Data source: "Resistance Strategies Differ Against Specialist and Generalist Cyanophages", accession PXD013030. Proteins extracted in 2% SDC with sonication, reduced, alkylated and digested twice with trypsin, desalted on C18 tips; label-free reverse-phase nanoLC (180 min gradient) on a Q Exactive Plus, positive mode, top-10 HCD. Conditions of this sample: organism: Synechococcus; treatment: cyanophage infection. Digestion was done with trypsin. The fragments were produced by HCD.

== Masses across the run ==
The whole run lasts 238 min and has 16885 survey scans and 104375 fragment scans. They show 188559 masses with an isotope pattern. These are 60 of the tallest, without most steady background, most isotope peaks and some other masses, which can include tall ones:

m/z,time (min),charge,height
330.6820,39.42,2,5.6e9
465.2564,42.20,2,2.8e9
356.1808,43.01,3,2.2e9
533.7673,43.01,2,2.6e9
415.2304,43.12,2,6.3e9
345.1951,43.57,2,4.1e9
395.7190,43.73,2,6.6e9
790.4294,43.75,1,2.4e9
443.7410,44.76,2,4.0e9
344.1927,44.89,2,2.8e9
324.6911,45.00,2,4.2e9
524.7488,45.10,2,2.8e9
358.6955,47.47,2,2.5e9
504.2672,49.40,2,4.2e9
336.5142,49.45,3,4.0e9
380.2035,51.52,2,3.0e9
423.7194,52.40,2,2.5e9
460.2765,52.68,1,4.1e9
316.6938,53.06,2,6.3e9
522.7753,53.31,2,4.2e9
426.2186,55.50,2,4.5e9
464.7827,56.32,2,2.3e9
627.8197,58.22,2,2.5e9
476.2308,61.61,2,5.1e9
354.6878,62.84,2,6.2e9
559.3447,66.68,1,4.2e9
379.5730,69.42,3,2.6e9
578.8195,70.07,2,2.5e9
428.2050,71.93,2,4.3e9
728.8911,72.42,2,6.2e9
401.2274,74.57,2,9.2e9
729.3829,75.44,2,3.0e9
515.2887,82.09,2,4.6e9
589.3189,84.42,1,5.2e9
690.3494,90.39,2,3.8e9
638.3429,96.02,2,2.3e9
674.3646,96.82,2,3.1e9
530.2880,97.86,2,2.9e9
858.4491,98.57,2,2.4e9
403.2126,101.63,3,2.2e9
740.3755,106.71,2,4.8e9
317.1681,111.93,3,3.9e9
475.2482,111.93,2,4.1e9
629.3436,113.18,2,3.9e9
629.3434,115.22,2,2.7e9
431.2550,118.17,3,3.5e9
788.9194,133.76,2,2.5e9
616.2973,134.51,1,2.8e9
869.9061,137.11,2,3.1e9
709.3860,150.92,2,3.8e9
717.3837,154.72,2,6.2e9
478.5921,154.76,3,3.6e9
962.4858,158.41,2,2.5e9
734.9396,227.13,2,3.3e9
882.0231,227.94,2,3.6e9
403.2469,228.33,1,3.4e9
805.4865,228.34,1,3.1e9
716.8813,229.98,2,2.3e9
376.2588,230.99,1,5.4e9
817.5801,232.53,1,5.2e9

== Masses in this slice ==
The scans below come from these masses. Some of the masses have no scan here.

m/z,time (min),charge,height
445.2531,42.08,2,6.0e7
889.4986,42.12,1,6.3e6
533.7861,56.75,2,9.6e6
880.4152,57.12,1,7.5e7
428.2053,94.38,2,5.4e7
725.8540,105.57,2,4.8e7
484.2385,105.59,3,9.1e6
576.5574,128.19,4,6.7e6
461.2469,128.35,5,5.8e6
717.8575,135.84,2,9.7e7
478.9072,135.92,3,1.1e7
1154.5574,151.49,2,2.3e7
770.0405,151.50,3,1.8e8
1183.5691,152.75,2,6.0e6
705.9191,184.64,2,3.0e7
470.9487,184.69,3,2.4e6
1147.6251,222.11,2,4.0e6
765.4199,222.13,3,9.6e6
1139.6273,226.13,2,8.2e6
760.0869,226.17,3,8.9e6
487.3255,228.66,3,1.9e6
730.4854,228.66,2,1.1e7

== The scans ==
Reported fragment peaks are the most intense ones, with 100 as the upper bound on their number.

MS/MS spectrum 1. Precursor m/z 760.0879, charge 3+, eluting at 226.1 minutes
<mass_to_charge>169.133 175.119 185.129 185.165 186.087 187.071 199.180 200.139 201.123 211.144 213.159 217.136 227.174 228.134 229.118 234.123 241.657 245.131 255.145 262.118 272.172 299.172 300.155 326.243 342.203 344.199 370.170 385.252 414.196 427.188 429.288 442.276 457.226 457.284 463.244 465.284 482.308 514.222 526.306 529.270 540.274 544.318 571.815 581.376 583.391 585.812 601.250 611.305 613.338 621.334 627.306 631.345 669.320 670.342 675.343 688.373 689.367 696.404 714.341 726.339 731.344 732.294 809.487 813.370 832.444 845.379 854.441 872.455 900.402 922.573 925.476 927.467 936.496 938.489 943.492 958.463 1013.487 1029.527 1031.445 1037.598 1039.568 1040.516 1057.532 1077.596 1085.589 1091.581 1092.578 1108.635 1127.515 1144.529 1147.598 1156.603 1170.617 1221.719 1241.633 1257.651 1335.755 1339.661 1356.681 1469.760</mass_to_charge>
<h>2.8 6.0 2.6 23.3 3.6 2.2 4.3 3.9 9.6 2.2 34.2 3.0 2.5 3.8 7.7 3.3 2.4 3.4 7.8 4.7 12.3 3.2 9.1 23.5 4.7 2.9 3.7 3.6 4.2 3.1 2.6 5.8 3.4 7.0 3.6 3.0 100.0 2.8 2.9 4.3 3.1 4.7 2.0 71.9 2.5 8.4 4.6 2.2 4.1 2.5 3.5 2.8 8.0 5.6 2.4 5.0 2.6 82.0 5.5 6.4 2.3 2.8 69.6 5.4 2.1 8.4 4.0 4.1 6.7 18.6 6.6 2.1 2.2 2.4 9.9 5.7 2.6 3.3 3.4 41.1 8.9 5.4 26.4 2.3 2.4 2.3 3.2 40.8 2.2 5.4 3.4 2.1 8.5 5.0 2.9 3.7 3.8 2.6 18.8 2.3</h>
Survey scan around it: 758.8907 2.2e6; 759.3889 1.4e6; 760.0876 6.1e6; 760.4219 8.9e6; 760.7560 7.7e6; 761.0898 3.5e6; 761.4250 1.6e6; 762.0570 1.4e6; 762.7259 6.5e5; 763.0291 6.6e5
Assignment: IVLMSSGPSANIADIIDVPLPR 99%
Fragment assignments:
y4 482.31
y6 696.40
y5 581.38
y7 809.49
y9 1037.60
y10 1108.64
b2 213.16
b11 1057.53
b3 326.24
a2 185.17
b14 1356.68
y8 922.57
y2 272.17
b10 943.49
internal DI-CO 201.12
internal IAD 300.16
b12 1170.62
y2-NH3 255.15
internal DI 229.12
b4 457.28
b10-H2O 925.48
y1 175.12
b11-NH3 1040.52
y11 1221.72
b7 688.37
b5 544.32
internal DII 342.20
internal II-CO 199.18
internal NIAD 414.20
b6-H2O 613.34
b9 872.46
b9-H2O 854.44
internal NI-CO 200.14
internal NI 228.13
y12 1335.76
internal PSAN 370.17
internal AN 186.09
y3 385.25
internal LM 245.13
internal DIID 457.23
internal ANI 299.17
y4-NH3 465.28
internal LM-CO 217.14
b5-H2O 526.31
internal VLM 344.20
b6 631.35
b14-NH3 1339.66
y20^3 689.37
a4 429.29
internal IA 185.13
internal II 227.17
y4^2 241.66
b15 1469.76
internal PL 211.14
internal AD 187.07

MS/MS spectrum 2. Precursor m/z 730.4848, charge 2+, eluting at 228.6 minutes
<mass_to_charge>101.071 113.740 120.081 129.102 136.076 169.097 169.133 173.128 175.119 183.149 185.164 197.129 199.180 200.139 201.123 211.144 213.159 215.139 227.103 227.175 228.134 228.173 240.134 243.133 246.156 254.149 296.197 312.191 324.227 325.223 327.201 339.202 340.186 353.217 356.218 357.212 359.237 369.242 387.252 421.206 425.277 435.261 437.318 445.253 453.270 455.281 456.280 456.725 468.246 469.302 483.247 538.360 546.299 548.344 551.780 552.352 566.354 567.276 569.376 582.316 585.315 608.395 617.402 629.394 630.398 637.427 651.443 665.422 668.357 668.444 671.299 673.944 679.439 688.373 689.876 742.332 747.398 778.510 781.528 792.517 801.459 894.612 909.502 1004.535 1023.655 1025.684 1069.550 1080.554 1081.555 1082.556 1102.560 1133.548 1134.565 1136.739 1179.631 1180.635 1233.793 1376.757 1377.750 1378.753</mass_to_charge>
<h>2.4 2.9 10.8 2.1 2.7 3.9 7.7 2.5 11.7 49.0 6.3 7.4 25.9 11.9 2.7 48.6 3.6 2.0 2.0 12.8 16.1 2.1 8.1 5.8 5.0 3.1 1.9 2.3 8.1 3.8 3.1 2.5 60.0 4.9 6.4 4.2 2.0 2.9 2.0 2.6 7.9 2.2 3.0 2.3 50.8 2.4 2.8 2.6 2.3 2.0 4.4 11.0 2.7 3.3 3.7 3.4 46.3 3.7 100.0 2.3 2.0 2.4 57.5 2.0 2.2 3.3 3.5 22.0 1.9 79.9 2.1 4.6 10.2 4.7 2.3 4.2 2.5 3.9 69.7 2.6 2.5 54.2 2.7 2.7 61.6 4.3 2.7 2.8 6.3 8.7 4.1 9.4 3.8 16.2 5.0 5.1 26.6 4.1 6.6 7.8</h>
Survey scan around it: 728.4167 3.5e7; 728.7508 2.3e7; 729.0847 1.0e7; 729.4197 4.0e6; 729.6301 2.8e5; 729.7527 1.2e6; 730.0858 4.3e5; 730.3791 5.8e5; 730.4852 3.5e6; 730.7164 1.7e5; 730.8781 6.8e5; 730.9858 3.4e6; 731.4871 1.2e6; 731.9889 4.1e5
Assignment: LLPLELLVPLIAR 99%
Fragment assignments:
y5 569.38
y6 668.44
y7 781.53
y9 1023.66
internal PLE 340.19
y11^2 617.40
y8 894.61
internal LPLE 453.27
internal LP-CO 183.15
internal LP 211.14
b5 566.35
y11 1233.79
a2 199.18
y12-NH3^2 665.42
y10 1136.74
b2 227.18
y1 175.12
a5 538.36
b6 679.44
b3 324.23
internal VP-CO 169.13
internal VP 197.13
internal LEL 356.22
internal LV-CO 185.16
internal LE 243.13
y2 246.16
y12^2 673.94
internal LV 213.16
a6 651.44
y5-NH3 552.35
b5-H2O 548.34
b7 792.52
y11-H2O^2 608.40
internal LE-CO 215.14
y3 359.24
internal LELL 469.30

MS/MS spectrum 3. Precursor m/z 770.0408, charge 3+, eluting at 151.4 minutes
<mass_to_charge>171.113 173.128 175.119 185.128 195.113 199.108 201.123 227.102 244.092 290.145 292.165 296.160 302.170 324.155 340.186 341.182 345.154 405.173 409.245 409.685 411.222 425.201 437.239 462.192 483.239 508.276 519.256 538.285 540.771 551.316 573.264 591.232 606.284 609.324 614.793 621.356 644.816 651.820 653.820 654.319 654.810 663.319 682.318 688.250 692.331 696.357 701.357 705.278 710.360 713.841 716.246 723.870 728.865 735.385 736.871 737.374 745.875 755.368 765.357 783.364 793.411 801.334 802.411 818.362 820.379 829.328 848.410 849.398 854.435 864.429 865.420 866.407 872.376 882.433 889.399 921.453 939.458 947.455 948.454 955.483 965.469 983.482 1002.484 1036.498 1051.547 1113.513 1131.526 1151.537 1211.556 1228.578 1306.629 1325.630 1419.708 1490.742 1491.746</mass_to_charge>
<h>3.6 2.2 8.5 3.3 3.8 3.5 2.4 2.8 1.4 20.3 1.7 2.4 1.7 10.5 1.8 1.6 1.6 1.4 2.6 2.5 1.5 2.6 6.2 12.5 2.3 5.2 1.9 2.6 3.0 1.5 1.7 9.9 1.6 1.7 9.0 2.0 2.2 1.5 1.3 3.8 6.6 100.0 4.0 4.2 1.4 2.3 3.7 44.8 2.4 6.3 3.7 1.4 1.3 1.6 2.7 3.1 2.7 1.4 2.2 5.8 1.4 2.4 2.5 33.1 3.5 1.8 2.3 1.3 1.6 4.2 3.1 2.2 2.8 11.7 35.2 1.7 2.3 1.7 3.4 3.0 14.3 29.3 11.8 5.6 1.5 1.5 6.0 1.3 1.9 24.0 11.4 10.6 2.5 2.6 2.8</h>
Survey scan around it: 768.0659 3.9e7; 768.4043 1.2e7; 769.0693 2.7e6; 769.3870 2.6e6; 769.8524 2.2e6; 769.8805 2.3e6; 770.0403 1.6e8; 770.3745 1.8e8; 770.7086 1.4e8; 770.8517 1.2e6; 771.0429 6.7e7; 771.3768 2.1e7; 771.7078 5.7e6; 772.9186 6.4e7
Assignment: YKENFTVTPPEIALNEGDDR 99%
Fragment assignments:
y12^2 663.32
y6 705.28
y8 889.40
y7 818.36
b8 983.48
y11 1228.58
y2 290.15
b8-H2O 965.47
y4 462.19
y9 1002.48
b7 882.43
b11 1306.63
y12 1325.63
internal PPE 324.16
y5 591.23
y11^2 614.79
y1 175.12
y12-NH3^2 654.81
y13^2 713.84
internal PPEI 437.24
y10 1131.53
b6 783.36
internal PPEIA 508.28
b7-H2O 864.43
y6-NH3 688.25
b5 682.32
internal PP 195.11
y12-H2O^2 654.32
b12-H2O^2 701.36
internal TP-CO 171.11
internal TP 199.11
internal IA 185.13
b13-H2O^2 13C 737.37
b9^2 540.77
a8 955.48
internal PE 227.10
b13 13C 1491.75
y8-NH3 872.38
b13-H2O^2 736.87
b13^2 745.88
internal TPPE 425.20
b13 1490.74
y7^2 409.69
b12 1419.71
y7-NH3 801.33
internal TV 201.12
b12^2 710.36
internal TPP 296.16
b8-H2O^2 483.24
internal TV-CO 173.13
b11-H2O^2 644.82
b6-H2O 765.36
internal PPEIAL 621.36
y11-NH3 1211.56
internal KENF 519.26
internal PEI 340.19
internal TVT 302.17
b2 292.17
a7 854.44
y11-NH3^2 606.28
internal PEIA 411.22
y10-H2O 1113.51
internal EN 244.09
b14-H2O^2 793.41
y3 405.17
a6 755.37
b11^2 653.82

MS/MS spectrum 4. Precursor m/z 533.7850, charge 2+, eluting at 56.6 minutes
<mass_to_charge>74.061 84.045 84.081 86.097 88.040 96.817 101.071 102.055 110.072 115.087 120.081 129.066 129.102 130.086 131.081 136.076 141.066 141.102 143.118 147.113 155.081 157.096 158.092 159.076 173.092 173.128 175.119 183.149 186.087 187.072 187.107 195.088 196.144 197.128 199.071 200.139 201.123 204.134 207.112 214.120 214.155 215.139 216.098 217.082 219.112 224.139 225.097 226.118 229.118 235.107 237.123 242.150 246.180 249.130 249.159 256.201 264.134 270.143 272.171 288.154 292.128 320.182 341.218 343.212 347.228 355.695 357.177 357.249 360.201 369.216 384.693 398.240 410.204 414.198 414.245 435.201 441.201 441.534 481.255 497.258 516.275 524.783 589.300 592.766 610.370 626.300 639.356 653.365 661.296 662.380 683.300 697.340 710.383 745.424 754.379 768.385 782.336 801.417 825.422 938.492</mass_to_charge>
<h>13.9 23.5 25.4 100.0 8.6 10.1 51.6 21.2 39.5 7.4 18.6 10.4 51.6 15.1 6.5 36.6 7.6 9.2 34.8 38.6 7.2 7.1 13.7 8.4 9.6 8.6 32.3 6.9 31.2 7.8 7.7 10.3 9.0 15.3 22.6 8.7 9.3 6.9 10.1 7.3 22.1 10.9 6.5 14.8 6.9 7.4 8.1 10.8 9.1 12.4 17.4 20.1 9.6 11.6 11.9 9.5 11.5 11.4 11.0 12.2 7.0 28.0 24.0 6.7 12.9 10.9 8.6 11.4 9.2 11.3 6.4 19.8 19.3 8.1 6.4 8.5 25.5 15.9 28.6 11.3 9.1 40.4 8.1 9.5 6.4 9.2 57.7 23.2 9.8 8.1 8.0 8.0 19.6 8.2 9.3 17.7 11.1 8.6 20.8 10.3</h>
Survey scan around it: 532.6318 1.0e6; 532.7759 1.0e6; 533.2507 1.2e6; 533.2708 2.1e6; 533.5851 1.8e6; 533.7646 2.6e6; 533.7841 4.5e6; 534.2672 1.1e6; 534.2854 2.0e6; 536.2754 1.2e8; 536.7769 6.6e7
Assignment: QLADPQAAPR 99%
Fragment assignments:
imm L/I 86.10
y6 639.36
a1 101.07
p-H2O^2 524.78
y1 175.12
y6^2 320.18
imm Q-NH3 84.05
a2 214.16
y8 825.42
b2 242.15
b4-H2O 410.20
y1-NH3 158.09
y2 272.17
y7 754.38
imm D 88.04
b2-H2O 224.14
y3 343.21
y4 414.25

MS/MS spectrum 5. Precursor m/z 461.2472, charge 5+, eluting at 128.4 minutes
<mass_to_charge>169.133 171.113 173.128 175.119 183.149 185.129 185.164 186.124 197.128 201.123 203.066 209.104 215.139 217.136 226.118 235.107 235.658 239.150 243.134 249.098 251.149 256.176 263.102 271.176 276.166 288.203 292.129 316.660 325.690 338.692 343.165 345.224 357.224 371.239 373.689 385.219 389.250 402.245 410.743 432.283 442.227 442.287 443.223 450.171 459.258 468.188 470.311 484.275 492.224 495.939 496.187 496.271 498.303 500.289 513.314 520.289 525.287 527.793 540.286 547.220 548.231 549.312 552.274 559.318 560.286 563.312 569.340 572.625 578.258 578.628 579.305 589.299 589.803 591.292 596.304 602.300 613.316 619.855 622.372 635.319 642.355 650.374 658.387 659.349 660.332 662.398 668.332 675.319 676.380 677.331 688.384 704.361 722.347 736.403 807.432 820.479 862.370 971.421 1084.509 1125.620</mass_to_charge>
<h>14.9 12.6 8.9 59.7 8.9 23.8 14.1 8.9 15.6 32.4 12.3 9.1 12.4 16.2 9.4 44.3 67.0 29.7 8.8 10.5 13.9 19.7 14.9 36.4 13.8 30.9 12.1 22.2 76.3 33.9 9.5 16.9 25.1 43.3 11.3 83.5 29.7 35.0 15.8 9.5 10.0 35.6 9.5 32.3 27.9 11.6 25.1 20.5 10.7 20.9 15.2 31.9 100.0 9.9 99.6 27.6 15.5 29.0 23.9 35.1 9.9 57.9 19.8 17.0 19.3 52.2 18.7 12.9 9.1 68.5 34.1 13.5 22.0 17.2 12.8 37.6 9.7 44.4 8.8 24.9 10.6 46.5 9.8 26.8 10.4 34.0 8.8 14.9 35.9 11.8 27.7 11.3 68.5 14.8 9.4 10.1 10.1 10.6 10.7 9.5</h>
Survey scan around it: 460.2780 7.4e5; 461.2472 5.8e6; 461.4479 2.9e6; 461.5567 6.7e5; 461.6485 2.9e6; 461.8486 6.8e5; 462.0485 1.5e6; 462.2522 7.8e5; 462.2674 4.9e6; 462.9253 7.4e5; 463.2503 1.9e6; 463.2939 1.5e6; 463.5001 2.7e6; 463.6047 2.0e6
Assignment: VRELADDQHLASFGIHAAPVR 99%
Fragment assignments:
b4 498.30
y5 513.31
b3 385.22
y6^2 325.69
y16^3 578.63
y1 175.12
y11^2 563.31
y6 650.37
y12^2 619.86
internal SF 235.11
y3 371.24
b2-NH3 239.15
y10^2 527.79
y13^3 459.26
y13^2 688.38
a3 357.22
a4 470.31
y15^3 540.29
internal LA 185.13
y9^2 484.28
b2 256.18
b5 569.34
y8^2 410.74
internal PV 197.13
internal PV-CO 169.13
internal HL 251.15
b5-H2O^2 276.17
b10^2 589.30
internal GI 171.11
internal EL-CO 215.14
internal SFG 292.13
y8 820.48
y11 1125.62
internal HA 209.10
y3^2 186.12
internal EL 243.13
b12^2 668.33

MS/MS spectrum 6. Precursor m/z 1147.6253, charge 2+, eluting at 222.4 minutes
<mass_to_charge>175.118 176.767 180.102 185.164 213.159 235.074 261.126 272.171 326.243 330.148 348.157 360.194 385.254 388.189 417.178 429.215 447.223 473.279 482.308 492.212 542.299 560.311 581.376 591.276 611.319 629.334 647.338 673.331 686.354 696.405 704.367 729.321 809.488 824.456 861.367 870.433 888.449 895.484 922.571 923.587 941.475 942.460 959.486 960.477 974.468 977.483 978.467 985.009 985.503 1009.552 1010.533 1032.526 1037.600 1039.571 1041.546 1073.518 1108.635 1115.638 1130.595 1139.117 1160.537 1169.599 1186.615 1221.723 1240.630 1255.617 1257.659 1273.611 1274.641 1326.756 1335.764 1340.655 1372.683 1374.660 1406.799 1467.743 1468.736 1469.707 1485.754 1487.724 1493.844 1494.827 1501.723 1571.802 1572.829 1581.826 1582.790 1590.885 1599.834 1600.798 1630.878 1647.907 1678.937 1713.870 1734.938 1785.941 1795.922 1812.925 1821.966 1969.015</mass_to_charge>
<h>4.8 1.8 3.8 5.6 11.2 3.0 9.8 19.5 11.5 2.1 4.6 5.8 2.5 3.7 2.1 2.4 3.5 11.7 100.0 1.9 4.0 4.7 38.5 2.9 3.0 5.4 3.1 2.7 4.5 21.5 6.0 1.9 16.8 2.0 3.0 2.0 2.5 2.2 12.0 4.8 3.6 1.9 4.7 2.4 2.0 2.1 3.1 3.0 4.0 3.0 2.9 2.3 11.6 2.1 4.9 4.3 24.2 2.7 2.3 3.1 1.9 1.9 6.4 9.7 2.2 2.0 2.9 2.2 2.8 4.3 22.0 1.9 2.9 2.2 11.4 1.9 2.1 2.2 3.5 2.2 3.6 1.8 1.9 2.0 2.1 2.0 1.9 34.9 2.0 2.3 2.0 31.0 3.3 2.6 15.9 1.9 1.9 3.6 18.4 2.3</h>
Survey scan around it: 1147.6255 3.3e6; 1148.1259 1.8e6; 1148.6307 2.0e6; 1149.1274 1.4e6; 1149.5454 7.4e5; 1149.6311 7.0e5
Compared with scan 1, this peptide measures about 15.99 Da heavier. Shared peaks include that scan's y5, y6, y7, y8, y9, y10, y11 and y12. Shifted by that mass: scan 1's b4 to 473.28, b5 to 560.31, b6 to 647.34, b7 to 704.37, b9 to 888.45.
Assignment: IVLM(ox)SSGPSANIADIIDVPLPR 99%
Fragment assignments:
y4 482.31
y5 581.38
y15 1590.89
y16 1647.91
y10 1108.64
y12 1335.76
y6 696.41
y2 272.17
y18 1821.97
y7 809.49
y17 1734.94
y8 922.57
b4 473.28
y9 1037.60
b3 326.24
y13 1406.80
b2 213.16
internal LM(ox) 261.13
y11 1221.72
b12 1186.62
b7 704.37
internal VLM(ox) 360.19
a2 185.16
b6-H2O 629.33
y20^2 1041.55
y1 175.12
b5 560.31
b10 959.49
internal LM(ox)S 348.16
b7-H2O 686.35
y19^2 13C 985.50
b5-H2O 542.30
y14 1493.84
b18 1812.93
b10-H2O 941.48
b15 1485.75
p-NH3^2 1139.12
b6 647.34
y20-CH4SO^2 1009.55
internal M(ox)S 235.07
y19^2 985.01
b14 1372.68
b13 1257.66
b17 1713.87
b9 888.45
y3 385.25
y19 1969.02
b13-NH3 1240.63
b10-CH4SO 895.48
internal LM(ox)S-H2O 330.15
b15-NH3 1468.74
b16-NH3 1581.83
b9-H2O 870.43
y16^2 824.46
y16-NH3 1630.88
b18-NH3 1795.92
b15-H2O 1467.74

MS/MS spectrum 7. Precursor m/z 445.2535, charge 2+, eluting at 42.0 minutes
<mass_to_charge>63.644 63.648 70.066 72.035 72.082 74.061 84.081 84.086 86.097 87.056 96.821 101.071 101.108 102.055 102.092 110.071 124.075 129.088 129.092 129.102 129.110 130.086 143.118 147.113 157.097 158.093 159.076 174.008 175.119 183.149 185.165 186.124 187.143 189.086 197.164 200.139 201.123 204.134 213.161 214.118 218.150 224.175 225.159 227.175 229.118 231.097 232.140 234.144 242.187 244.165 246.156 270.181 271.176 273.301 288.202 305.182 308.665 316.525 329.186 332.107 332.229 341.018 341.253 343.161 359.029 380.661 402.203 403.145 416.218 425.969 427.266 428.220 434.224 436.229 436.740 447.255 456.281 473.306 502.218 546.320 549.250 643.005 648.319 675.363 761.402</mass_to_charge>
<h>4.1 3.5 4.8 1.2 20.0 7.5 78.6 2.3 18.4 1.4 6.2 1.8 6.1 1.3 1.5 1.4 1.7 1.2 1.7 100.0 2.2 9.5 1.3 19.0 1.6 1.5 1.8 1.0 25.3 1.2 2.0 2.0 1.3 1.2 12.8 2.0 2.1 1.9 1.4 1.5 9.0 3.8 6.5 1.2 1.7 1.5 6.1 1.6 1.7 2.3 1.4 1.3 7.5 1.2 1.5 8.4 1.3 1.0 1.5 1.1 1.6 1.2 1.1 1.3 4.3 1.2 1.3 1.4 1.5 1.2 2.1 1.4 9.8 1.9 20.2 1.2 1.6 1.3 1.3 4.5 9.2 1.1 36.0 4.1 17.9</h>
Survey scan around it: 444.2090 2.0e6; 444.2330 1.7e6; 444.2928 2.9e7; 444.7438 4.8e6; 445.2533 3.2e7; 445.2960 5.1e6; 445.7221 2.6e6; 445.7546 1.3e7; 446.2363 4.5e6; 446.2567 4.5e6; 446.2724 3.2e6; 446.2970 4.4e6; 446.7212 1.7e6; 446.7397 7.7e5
Assignment: KIVDESAK 99%
Fragment assignments:
y1-H2O 129.10
imm K-NH3 84.08
y6 648.32
p-NH3^2 436.74
imm V 72.08
y1 147.11
imm L/I 86.10
y7 761.40
y4 434.22
y1-NH3 130.09
y5 549.25
y2 218.15
y3 305.18
b2-NH3 225.16
a1 101.11
b2-H2O 224.18
y2-NH3 201.12
y2-H2O 200.14
b2 242.19
b4 456.28
y4-H2O 416.22
internal DESA 403.15
imm E 102.06
b3 341.25
internal DES 332.11

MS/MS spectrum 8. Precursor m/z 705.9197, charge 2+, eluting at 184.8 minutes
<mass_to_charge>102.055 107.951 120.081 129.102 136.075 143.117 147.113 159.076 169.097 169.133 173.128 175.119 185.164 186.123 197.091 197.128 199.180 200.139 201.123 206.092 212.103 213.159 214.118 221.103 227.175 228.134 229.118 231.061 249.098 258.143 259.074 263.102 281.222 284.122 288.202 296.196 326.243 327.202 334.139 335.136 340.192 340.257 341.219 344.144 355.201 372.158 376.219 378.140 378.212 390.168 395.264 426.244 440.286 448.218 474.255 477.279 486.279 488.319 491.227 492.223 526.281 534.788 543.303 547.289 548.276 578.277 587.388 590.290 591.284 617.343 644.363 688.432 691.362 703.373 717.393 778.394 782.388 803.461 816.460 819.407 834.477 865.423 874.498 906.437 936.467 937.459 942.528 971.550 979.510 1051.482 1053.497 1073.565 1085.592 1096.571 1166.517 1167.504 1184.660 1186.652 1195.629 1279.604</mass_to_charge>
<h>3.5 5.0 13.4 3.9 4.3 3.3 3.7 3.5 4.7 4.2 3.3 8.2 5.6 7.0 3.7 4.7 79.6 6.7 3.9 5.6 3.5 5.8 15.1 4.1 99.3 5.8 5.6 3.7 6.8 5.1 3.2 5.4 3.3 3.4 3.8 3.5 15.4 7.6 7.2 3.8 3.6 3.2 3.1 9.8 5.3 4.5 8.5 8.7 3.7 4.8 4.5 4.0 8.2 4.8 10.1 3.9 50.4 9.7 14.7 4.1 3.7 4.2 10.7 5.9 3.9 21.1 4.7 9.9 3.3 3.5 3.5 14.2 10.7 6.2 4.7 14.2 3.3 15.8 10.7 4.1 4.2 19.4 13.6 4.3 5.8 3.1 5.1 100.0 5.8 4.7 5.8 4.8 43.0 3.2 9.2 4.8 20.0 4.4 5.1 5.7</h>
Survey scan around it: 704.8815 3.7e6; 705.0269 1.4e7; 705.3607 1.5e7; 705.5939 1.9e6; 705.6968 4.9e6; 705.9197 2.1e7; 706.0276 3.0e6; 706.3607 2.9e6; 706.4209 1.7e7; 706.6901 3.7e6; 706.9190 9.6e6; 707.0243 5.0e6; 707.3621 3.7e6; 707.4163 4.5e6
Assignment: LLVNPADTVSLLR 99%
Fragment assignments:
y9 971.55
b2 227.18
a2 199.18
y9^2 486.28
y10 1085.59
y11 1184.66
y7 803.46
b3 326.24
internal VN 214.12
y6 688.43
y8 874.50
y10^2 543.30
y4 488.32
y1 175.12
b4 440.29
internal LVN 327.20
internal VN-CO 186.12
internal LV 213.16
internal LV-CO 185.16
y5 587.39
internal PA 169.10
y10-NH3^2 534.79
internal TV 201.12
y2 288.20
internal NP 212.10
internal PAD 284.12
internal TV-CO 173.13

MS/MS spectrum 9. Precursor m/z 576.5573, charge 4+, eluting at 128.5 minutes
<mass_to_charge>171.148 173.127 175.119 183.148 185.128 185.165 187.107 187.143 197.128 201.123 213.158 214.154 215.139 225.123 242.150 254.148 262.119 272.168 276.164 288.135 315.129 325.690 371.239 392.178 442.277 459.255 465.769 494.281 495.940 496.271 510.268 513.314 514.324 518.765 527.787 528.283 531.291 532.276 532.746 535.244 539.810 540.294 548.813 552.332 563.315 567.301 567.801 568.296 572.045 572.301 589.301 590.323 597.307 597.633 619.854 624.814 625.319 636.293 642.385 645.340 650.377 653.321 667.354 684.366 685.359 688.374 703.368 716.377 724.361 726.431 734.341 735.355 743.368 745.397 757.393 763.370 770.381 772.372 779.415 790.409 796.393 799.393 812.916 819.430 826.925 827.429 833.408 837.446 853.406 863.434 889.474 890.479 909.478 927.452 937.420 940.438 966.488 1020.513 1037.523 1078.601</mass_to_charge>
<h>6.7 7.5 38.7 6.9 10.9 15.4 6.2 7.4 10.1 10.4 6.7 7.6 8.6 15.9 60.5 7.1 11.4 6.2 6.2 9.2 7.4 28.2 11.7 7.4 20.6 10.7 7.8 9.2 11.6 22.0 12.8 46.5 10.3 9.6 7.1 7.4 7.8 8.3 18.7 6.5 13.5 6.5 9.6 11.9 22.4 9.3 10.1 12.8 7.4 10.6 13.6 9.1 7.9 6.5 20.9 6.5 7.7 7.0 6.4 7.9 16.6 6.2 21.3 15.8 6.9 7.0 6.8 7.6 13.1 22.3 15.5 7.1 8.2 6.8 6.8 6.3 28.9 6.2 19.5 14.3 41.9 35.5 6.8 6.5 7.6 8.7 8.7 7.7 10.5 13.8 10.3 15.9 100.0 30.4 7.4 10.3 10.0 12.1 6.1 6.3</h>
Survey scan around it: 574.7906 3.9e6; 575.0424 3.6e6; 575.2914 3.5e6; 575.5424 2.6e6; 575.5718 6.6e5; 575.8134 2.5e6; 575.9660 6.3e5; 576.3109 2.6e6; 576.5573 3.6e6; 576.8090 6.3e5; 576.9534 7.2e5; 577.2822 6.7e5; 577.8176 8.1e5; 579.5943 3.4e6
Assignment: VRELADDQHLASFGIHAAPVR at M+1 99%
Fragment assignments:
y5 513.31
y1 175.12
b7 799.39
b8 927.45
b14^2 770.38
y6^2 325.69
y11^2 563.32
y12^2 619.85
y4 442.28
y6 650.38
b6 684.37
b10^2 589.30
y3 371.24
y13^3 459.26
p-NH3^4 13C 572.30
b18^2 966.49
b15^2 13C 827.43
b16^3 597.31
b11^2 13C 625.32
b15^2 826.93
p-NH3^4 572.05
y10^2 13C 528.28
y10^2 527.79
y13^2 688.37
b11^2 624.81
y15^3 540.29
b5-H2O^2 276.16

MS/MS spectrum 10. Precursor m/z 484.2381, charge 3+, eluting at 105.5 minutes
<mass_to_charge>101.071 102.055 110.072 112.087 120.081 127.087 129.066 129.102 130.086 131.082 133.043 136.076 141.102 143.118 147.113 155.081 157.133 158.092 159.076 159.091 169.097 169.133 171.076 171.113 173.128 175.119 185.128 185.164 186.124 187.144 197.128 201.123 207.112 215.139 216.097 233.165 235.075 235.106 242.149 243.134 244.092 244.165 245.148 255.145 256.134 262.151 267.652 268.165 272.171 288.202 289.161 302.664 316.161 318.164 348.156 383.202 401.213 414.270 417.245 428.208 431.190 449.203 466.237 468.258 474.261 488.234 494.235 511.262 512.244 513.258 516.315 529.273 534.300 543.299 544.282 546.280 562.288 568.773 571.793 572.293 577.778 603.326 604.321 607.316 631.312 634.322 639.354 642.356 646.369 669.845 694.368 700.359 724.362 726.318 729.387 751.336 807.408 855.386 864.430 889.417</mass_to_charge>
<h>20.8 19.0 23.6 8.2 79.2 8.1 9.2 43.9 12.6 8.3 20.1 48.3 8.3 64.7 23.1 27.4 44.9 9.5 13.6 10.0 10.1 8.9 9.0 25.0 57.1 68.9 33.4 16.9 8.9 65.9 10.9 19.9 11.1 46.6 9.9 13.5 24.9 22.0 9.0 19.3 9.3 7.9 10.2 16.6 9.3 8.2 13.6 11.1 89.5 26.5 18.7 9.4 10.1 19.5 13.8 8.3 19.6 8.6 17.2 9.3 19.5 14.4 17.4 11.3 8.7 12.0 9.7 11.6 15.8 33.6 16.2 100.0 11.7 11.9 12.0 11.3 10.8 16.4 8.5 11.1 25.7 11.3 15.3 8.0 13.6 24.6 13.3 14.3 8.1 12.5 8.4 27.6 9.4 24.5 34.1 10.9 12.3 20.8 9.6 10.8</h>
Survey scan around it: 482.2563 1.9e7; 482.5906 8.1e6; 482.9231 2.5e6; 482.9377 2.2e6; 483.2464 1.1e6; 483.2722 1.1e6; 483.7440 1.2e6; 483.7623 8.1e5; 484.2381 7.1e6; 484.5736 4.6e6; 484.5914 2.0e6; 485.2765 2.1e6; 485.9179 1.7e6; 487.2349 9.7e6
Assignment: TLSM(ox)IC(cam)SIQEPR 99%
Fragment assignments:
y4 529.27
y2 272.17
y1 175.12
a2 187.14
b2 215.14
y6 729.39
imm Q 101.07
imm C(cam) 133.04
y3 401.21
b4-H2O 431.19
imm E 102.06
y2-NH3 255.15
y4-NH3 512.24
b4 449.20
y5 642.36
internal LSM(ox) 348.16
b5-H2O 544.28
y4-H2O 511.26
b2-H2O 197.13
b5 562.29
y7 889.42
y1-NH3 158.09
y4-H2O^2 256.13
y3-H2O 383.20
imm R-NH3 112.09

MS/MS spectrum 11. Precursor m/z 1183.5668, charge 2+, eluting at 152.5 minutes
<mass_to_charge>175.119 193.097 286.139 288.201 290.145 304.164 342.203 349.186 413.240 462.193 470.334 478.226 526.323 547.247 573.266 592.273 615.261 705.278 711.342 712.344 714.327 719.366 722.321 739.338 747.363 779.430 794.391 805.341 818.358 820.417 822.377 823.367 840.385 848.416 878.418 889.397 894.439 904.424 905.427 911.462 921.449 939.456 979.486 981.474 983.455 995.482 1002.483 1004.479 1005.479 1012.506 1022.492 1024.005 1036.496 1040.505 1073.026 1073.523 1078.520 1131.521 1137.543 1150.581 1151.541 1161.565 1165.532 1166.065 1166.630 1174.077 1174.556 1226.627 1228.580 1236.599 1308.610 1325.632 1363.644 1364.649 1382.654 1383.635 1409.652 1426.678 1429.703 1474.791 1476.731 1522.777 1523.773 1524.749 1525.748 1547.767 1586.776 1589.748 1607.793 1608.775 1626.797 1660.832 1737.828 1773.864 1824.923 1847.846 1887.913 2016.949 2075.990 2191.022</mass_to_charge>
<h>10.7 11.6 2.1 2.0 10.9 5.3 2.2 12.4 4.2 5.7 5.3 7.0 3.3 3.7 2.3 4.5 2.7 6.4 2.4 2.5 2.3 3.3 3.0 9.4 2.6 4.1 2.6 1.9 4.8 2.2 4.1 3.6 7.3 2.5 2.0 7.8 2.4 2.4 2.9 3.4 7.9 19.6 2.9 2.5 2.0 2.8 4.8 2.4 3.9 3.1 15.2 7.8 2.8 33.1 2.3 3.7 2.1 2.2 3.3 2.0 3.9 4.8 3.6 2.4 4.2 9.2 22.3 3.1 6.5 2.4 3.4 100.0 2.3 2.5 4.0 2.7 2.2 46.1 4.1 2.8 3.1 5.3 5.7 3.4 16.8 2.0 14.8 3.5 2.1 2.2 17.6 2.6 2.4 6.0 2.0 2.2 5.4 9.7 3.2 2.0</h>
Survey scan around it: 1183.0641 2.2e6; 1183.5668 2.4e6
Relative to scan 3, the neutral mass is about 58.02 Da heavier. Shared peaks include that scan's y4, y6, y7, y8, y9, y10, y11 and y12.
Assignment: YK(cm)ENFTVTPPEIALNEGDDR 50% / (cm)-YKENFTVTPPEIALNEGDDR 15% / something unlisted 35%
Fragment assignments, assuming the first:
y12 1325.63
y13 1426.68
p-H2O^2 1174.56
y15 1626.80
y14 1525.75
y2 290.15
y1 175.12
y18 2016.95
y8 889.40
y11 1228.58
y6 705.28
y16 1773.86
y4 462.19
y17 1887.91
y7 818.36
y9 1002.48
b6-H2O 823.37
y12-NH3 1308.61
b17^2 981.47
y15-H2O 1608.78
y13-NH3 1409.65
y10 1131.52

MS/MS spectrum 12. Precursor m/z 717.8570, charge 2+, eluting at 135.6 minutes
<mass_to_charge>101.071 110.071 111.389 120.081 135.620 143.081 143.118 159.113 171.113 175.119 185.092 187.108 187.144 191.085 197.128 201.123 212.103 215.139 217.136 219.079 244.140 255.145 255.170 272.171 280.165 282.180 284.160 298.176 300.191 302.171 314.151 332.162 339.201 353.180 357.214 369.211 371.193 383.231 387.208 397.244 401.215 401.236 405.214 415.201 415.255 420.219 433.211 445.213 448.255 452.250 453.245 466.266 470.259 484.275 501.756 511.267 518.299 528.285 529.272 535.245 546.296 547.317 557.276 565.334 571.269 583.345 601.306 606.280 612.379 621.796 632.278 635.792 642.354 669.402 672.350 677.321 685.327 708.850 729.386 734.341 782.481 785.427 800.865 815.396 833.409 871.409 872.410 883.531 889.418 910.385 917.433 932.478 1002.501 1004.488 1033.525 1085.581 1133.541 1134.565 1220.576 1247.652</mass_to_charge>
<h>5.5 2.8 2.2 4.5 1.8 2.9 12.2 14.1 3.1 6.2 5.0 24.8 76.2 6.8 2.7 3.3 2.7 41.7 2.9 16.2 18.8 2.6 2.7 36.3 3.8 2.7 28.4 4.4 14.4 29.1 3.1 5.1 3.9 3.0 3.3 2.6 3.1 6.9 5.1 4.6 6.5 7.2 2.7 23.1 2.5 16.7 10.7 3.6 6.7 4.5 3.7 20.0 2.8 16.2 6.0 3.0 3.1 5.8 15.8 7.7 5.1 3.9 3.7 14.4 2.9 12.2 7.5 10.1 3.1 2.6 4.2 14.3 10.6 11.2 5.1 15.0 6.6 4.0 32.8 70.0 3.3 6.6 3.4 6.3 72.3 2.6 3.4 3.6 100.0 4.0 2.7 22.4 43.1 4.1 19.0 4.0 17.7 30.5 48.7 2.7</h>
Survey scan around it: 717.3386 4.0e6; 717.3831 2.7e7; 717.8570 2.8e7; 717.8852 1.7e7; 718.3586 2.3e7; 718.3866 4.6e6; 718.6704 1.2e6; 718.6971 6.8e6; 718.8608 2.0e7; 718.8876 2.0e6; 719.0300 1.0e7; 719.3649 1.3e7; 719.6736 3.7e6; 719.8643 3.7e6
Compared with scan 10, the neutral mass is about 15.99 Da lighter. Shared peaks include scan 10's b2, y1, y2, y3, y4, y5, y6 and y7. Shifted by that mass: scan 10's b4 to 433.21, b5 to 546.30.
Assignment: TLSMIC(cam)SIQEPR 99%
Fragment assignments:
y7 889.42
a2 187.14
y10 1220.58
y8 1002.50
b2 215.14
y2 272.17
y6 729.39
b3 302.17
b3-H2O 284.16
b4-H2O 415.20
y9 1133.54
internal SM 219.08
y4 529.27
b4 433.21
y5 642.35
internal SM-CO 191.09
y3 401.22
y1 175.12
y8^2 501.76
b5-H2O 528.29
imm Q 101.07
internal LSM 332.16
b5 546.30
p-H2O^2 708.85
y7^2 445.21
internal LS 201.12
internal LSM-H2O 314.15
a5 518.30
internal IQE 371.19
internal IQE-H2O 353.18
a4 405.21
b2-H2O 197.13
y7-H2O 871.41
y2-NH3 255.15
Apparently also in the isolation window: SVITTVVGAADSASR, charge 2, m/z 717.38; its peaks: b2 187.11, b3 300.19, b4 401.24, y4 420.22, y5 535.25, y6 606.28, y7 677.32, y8 734.34, y9 833.41, y10 932.48, y11 1033.53, y13 1247.65

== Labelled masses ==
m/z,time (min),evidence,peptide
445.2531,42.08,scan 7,KIVDESAK
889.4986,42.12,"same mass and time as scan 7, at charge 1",KIVDESAK
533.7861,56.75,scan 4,QLADPQAAPR
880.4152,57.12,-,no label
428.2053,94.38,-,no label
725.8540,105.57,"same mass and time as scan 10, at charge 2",TLSM(ox)IC(cam)SIQEPR
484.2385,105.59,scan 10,TLSM(ox)IC(cam)SIQEPR
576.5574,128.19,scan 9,VRELADDQHLASFGIHAAPVR at M+1
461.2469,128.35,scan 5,VRELADDQHLASFGIHAAPVR
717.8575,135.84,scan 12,TLSMIC(cam)SIQEPR
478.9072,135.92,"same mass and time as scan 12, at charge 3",TLSMIC(cam)SIQEPR
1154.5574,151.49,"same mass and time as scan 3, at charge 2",YKENFTVTPPEIALNEGDDR
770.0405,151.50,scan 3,YKENFTVTPPEIALNEGDDR
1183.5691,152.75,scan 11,YK(cm)ENFTVTPPEIALNEGDDR (uncertain)
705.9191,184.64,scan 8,LLVNPADTVSLLR
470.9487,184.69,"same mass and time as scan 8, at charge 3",LLVNPADTVSLLR
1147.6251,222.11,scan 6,IVLM(ox)SSGPSANIADIIDVPLPR
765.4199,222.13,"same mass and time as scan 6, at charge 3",IVLM(ox)SSGPSANIADIIDVPLPR
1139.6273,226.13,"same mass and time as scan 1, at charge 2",IVLMSSGPSANIADIIDVPLPR
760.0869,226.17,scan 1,IVLMSSGPSANIADIIDVPLPR
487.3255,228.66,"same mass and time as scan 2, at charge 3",LLPLELLVPLIAR
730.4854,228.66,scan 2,LLPLELLVPLIAR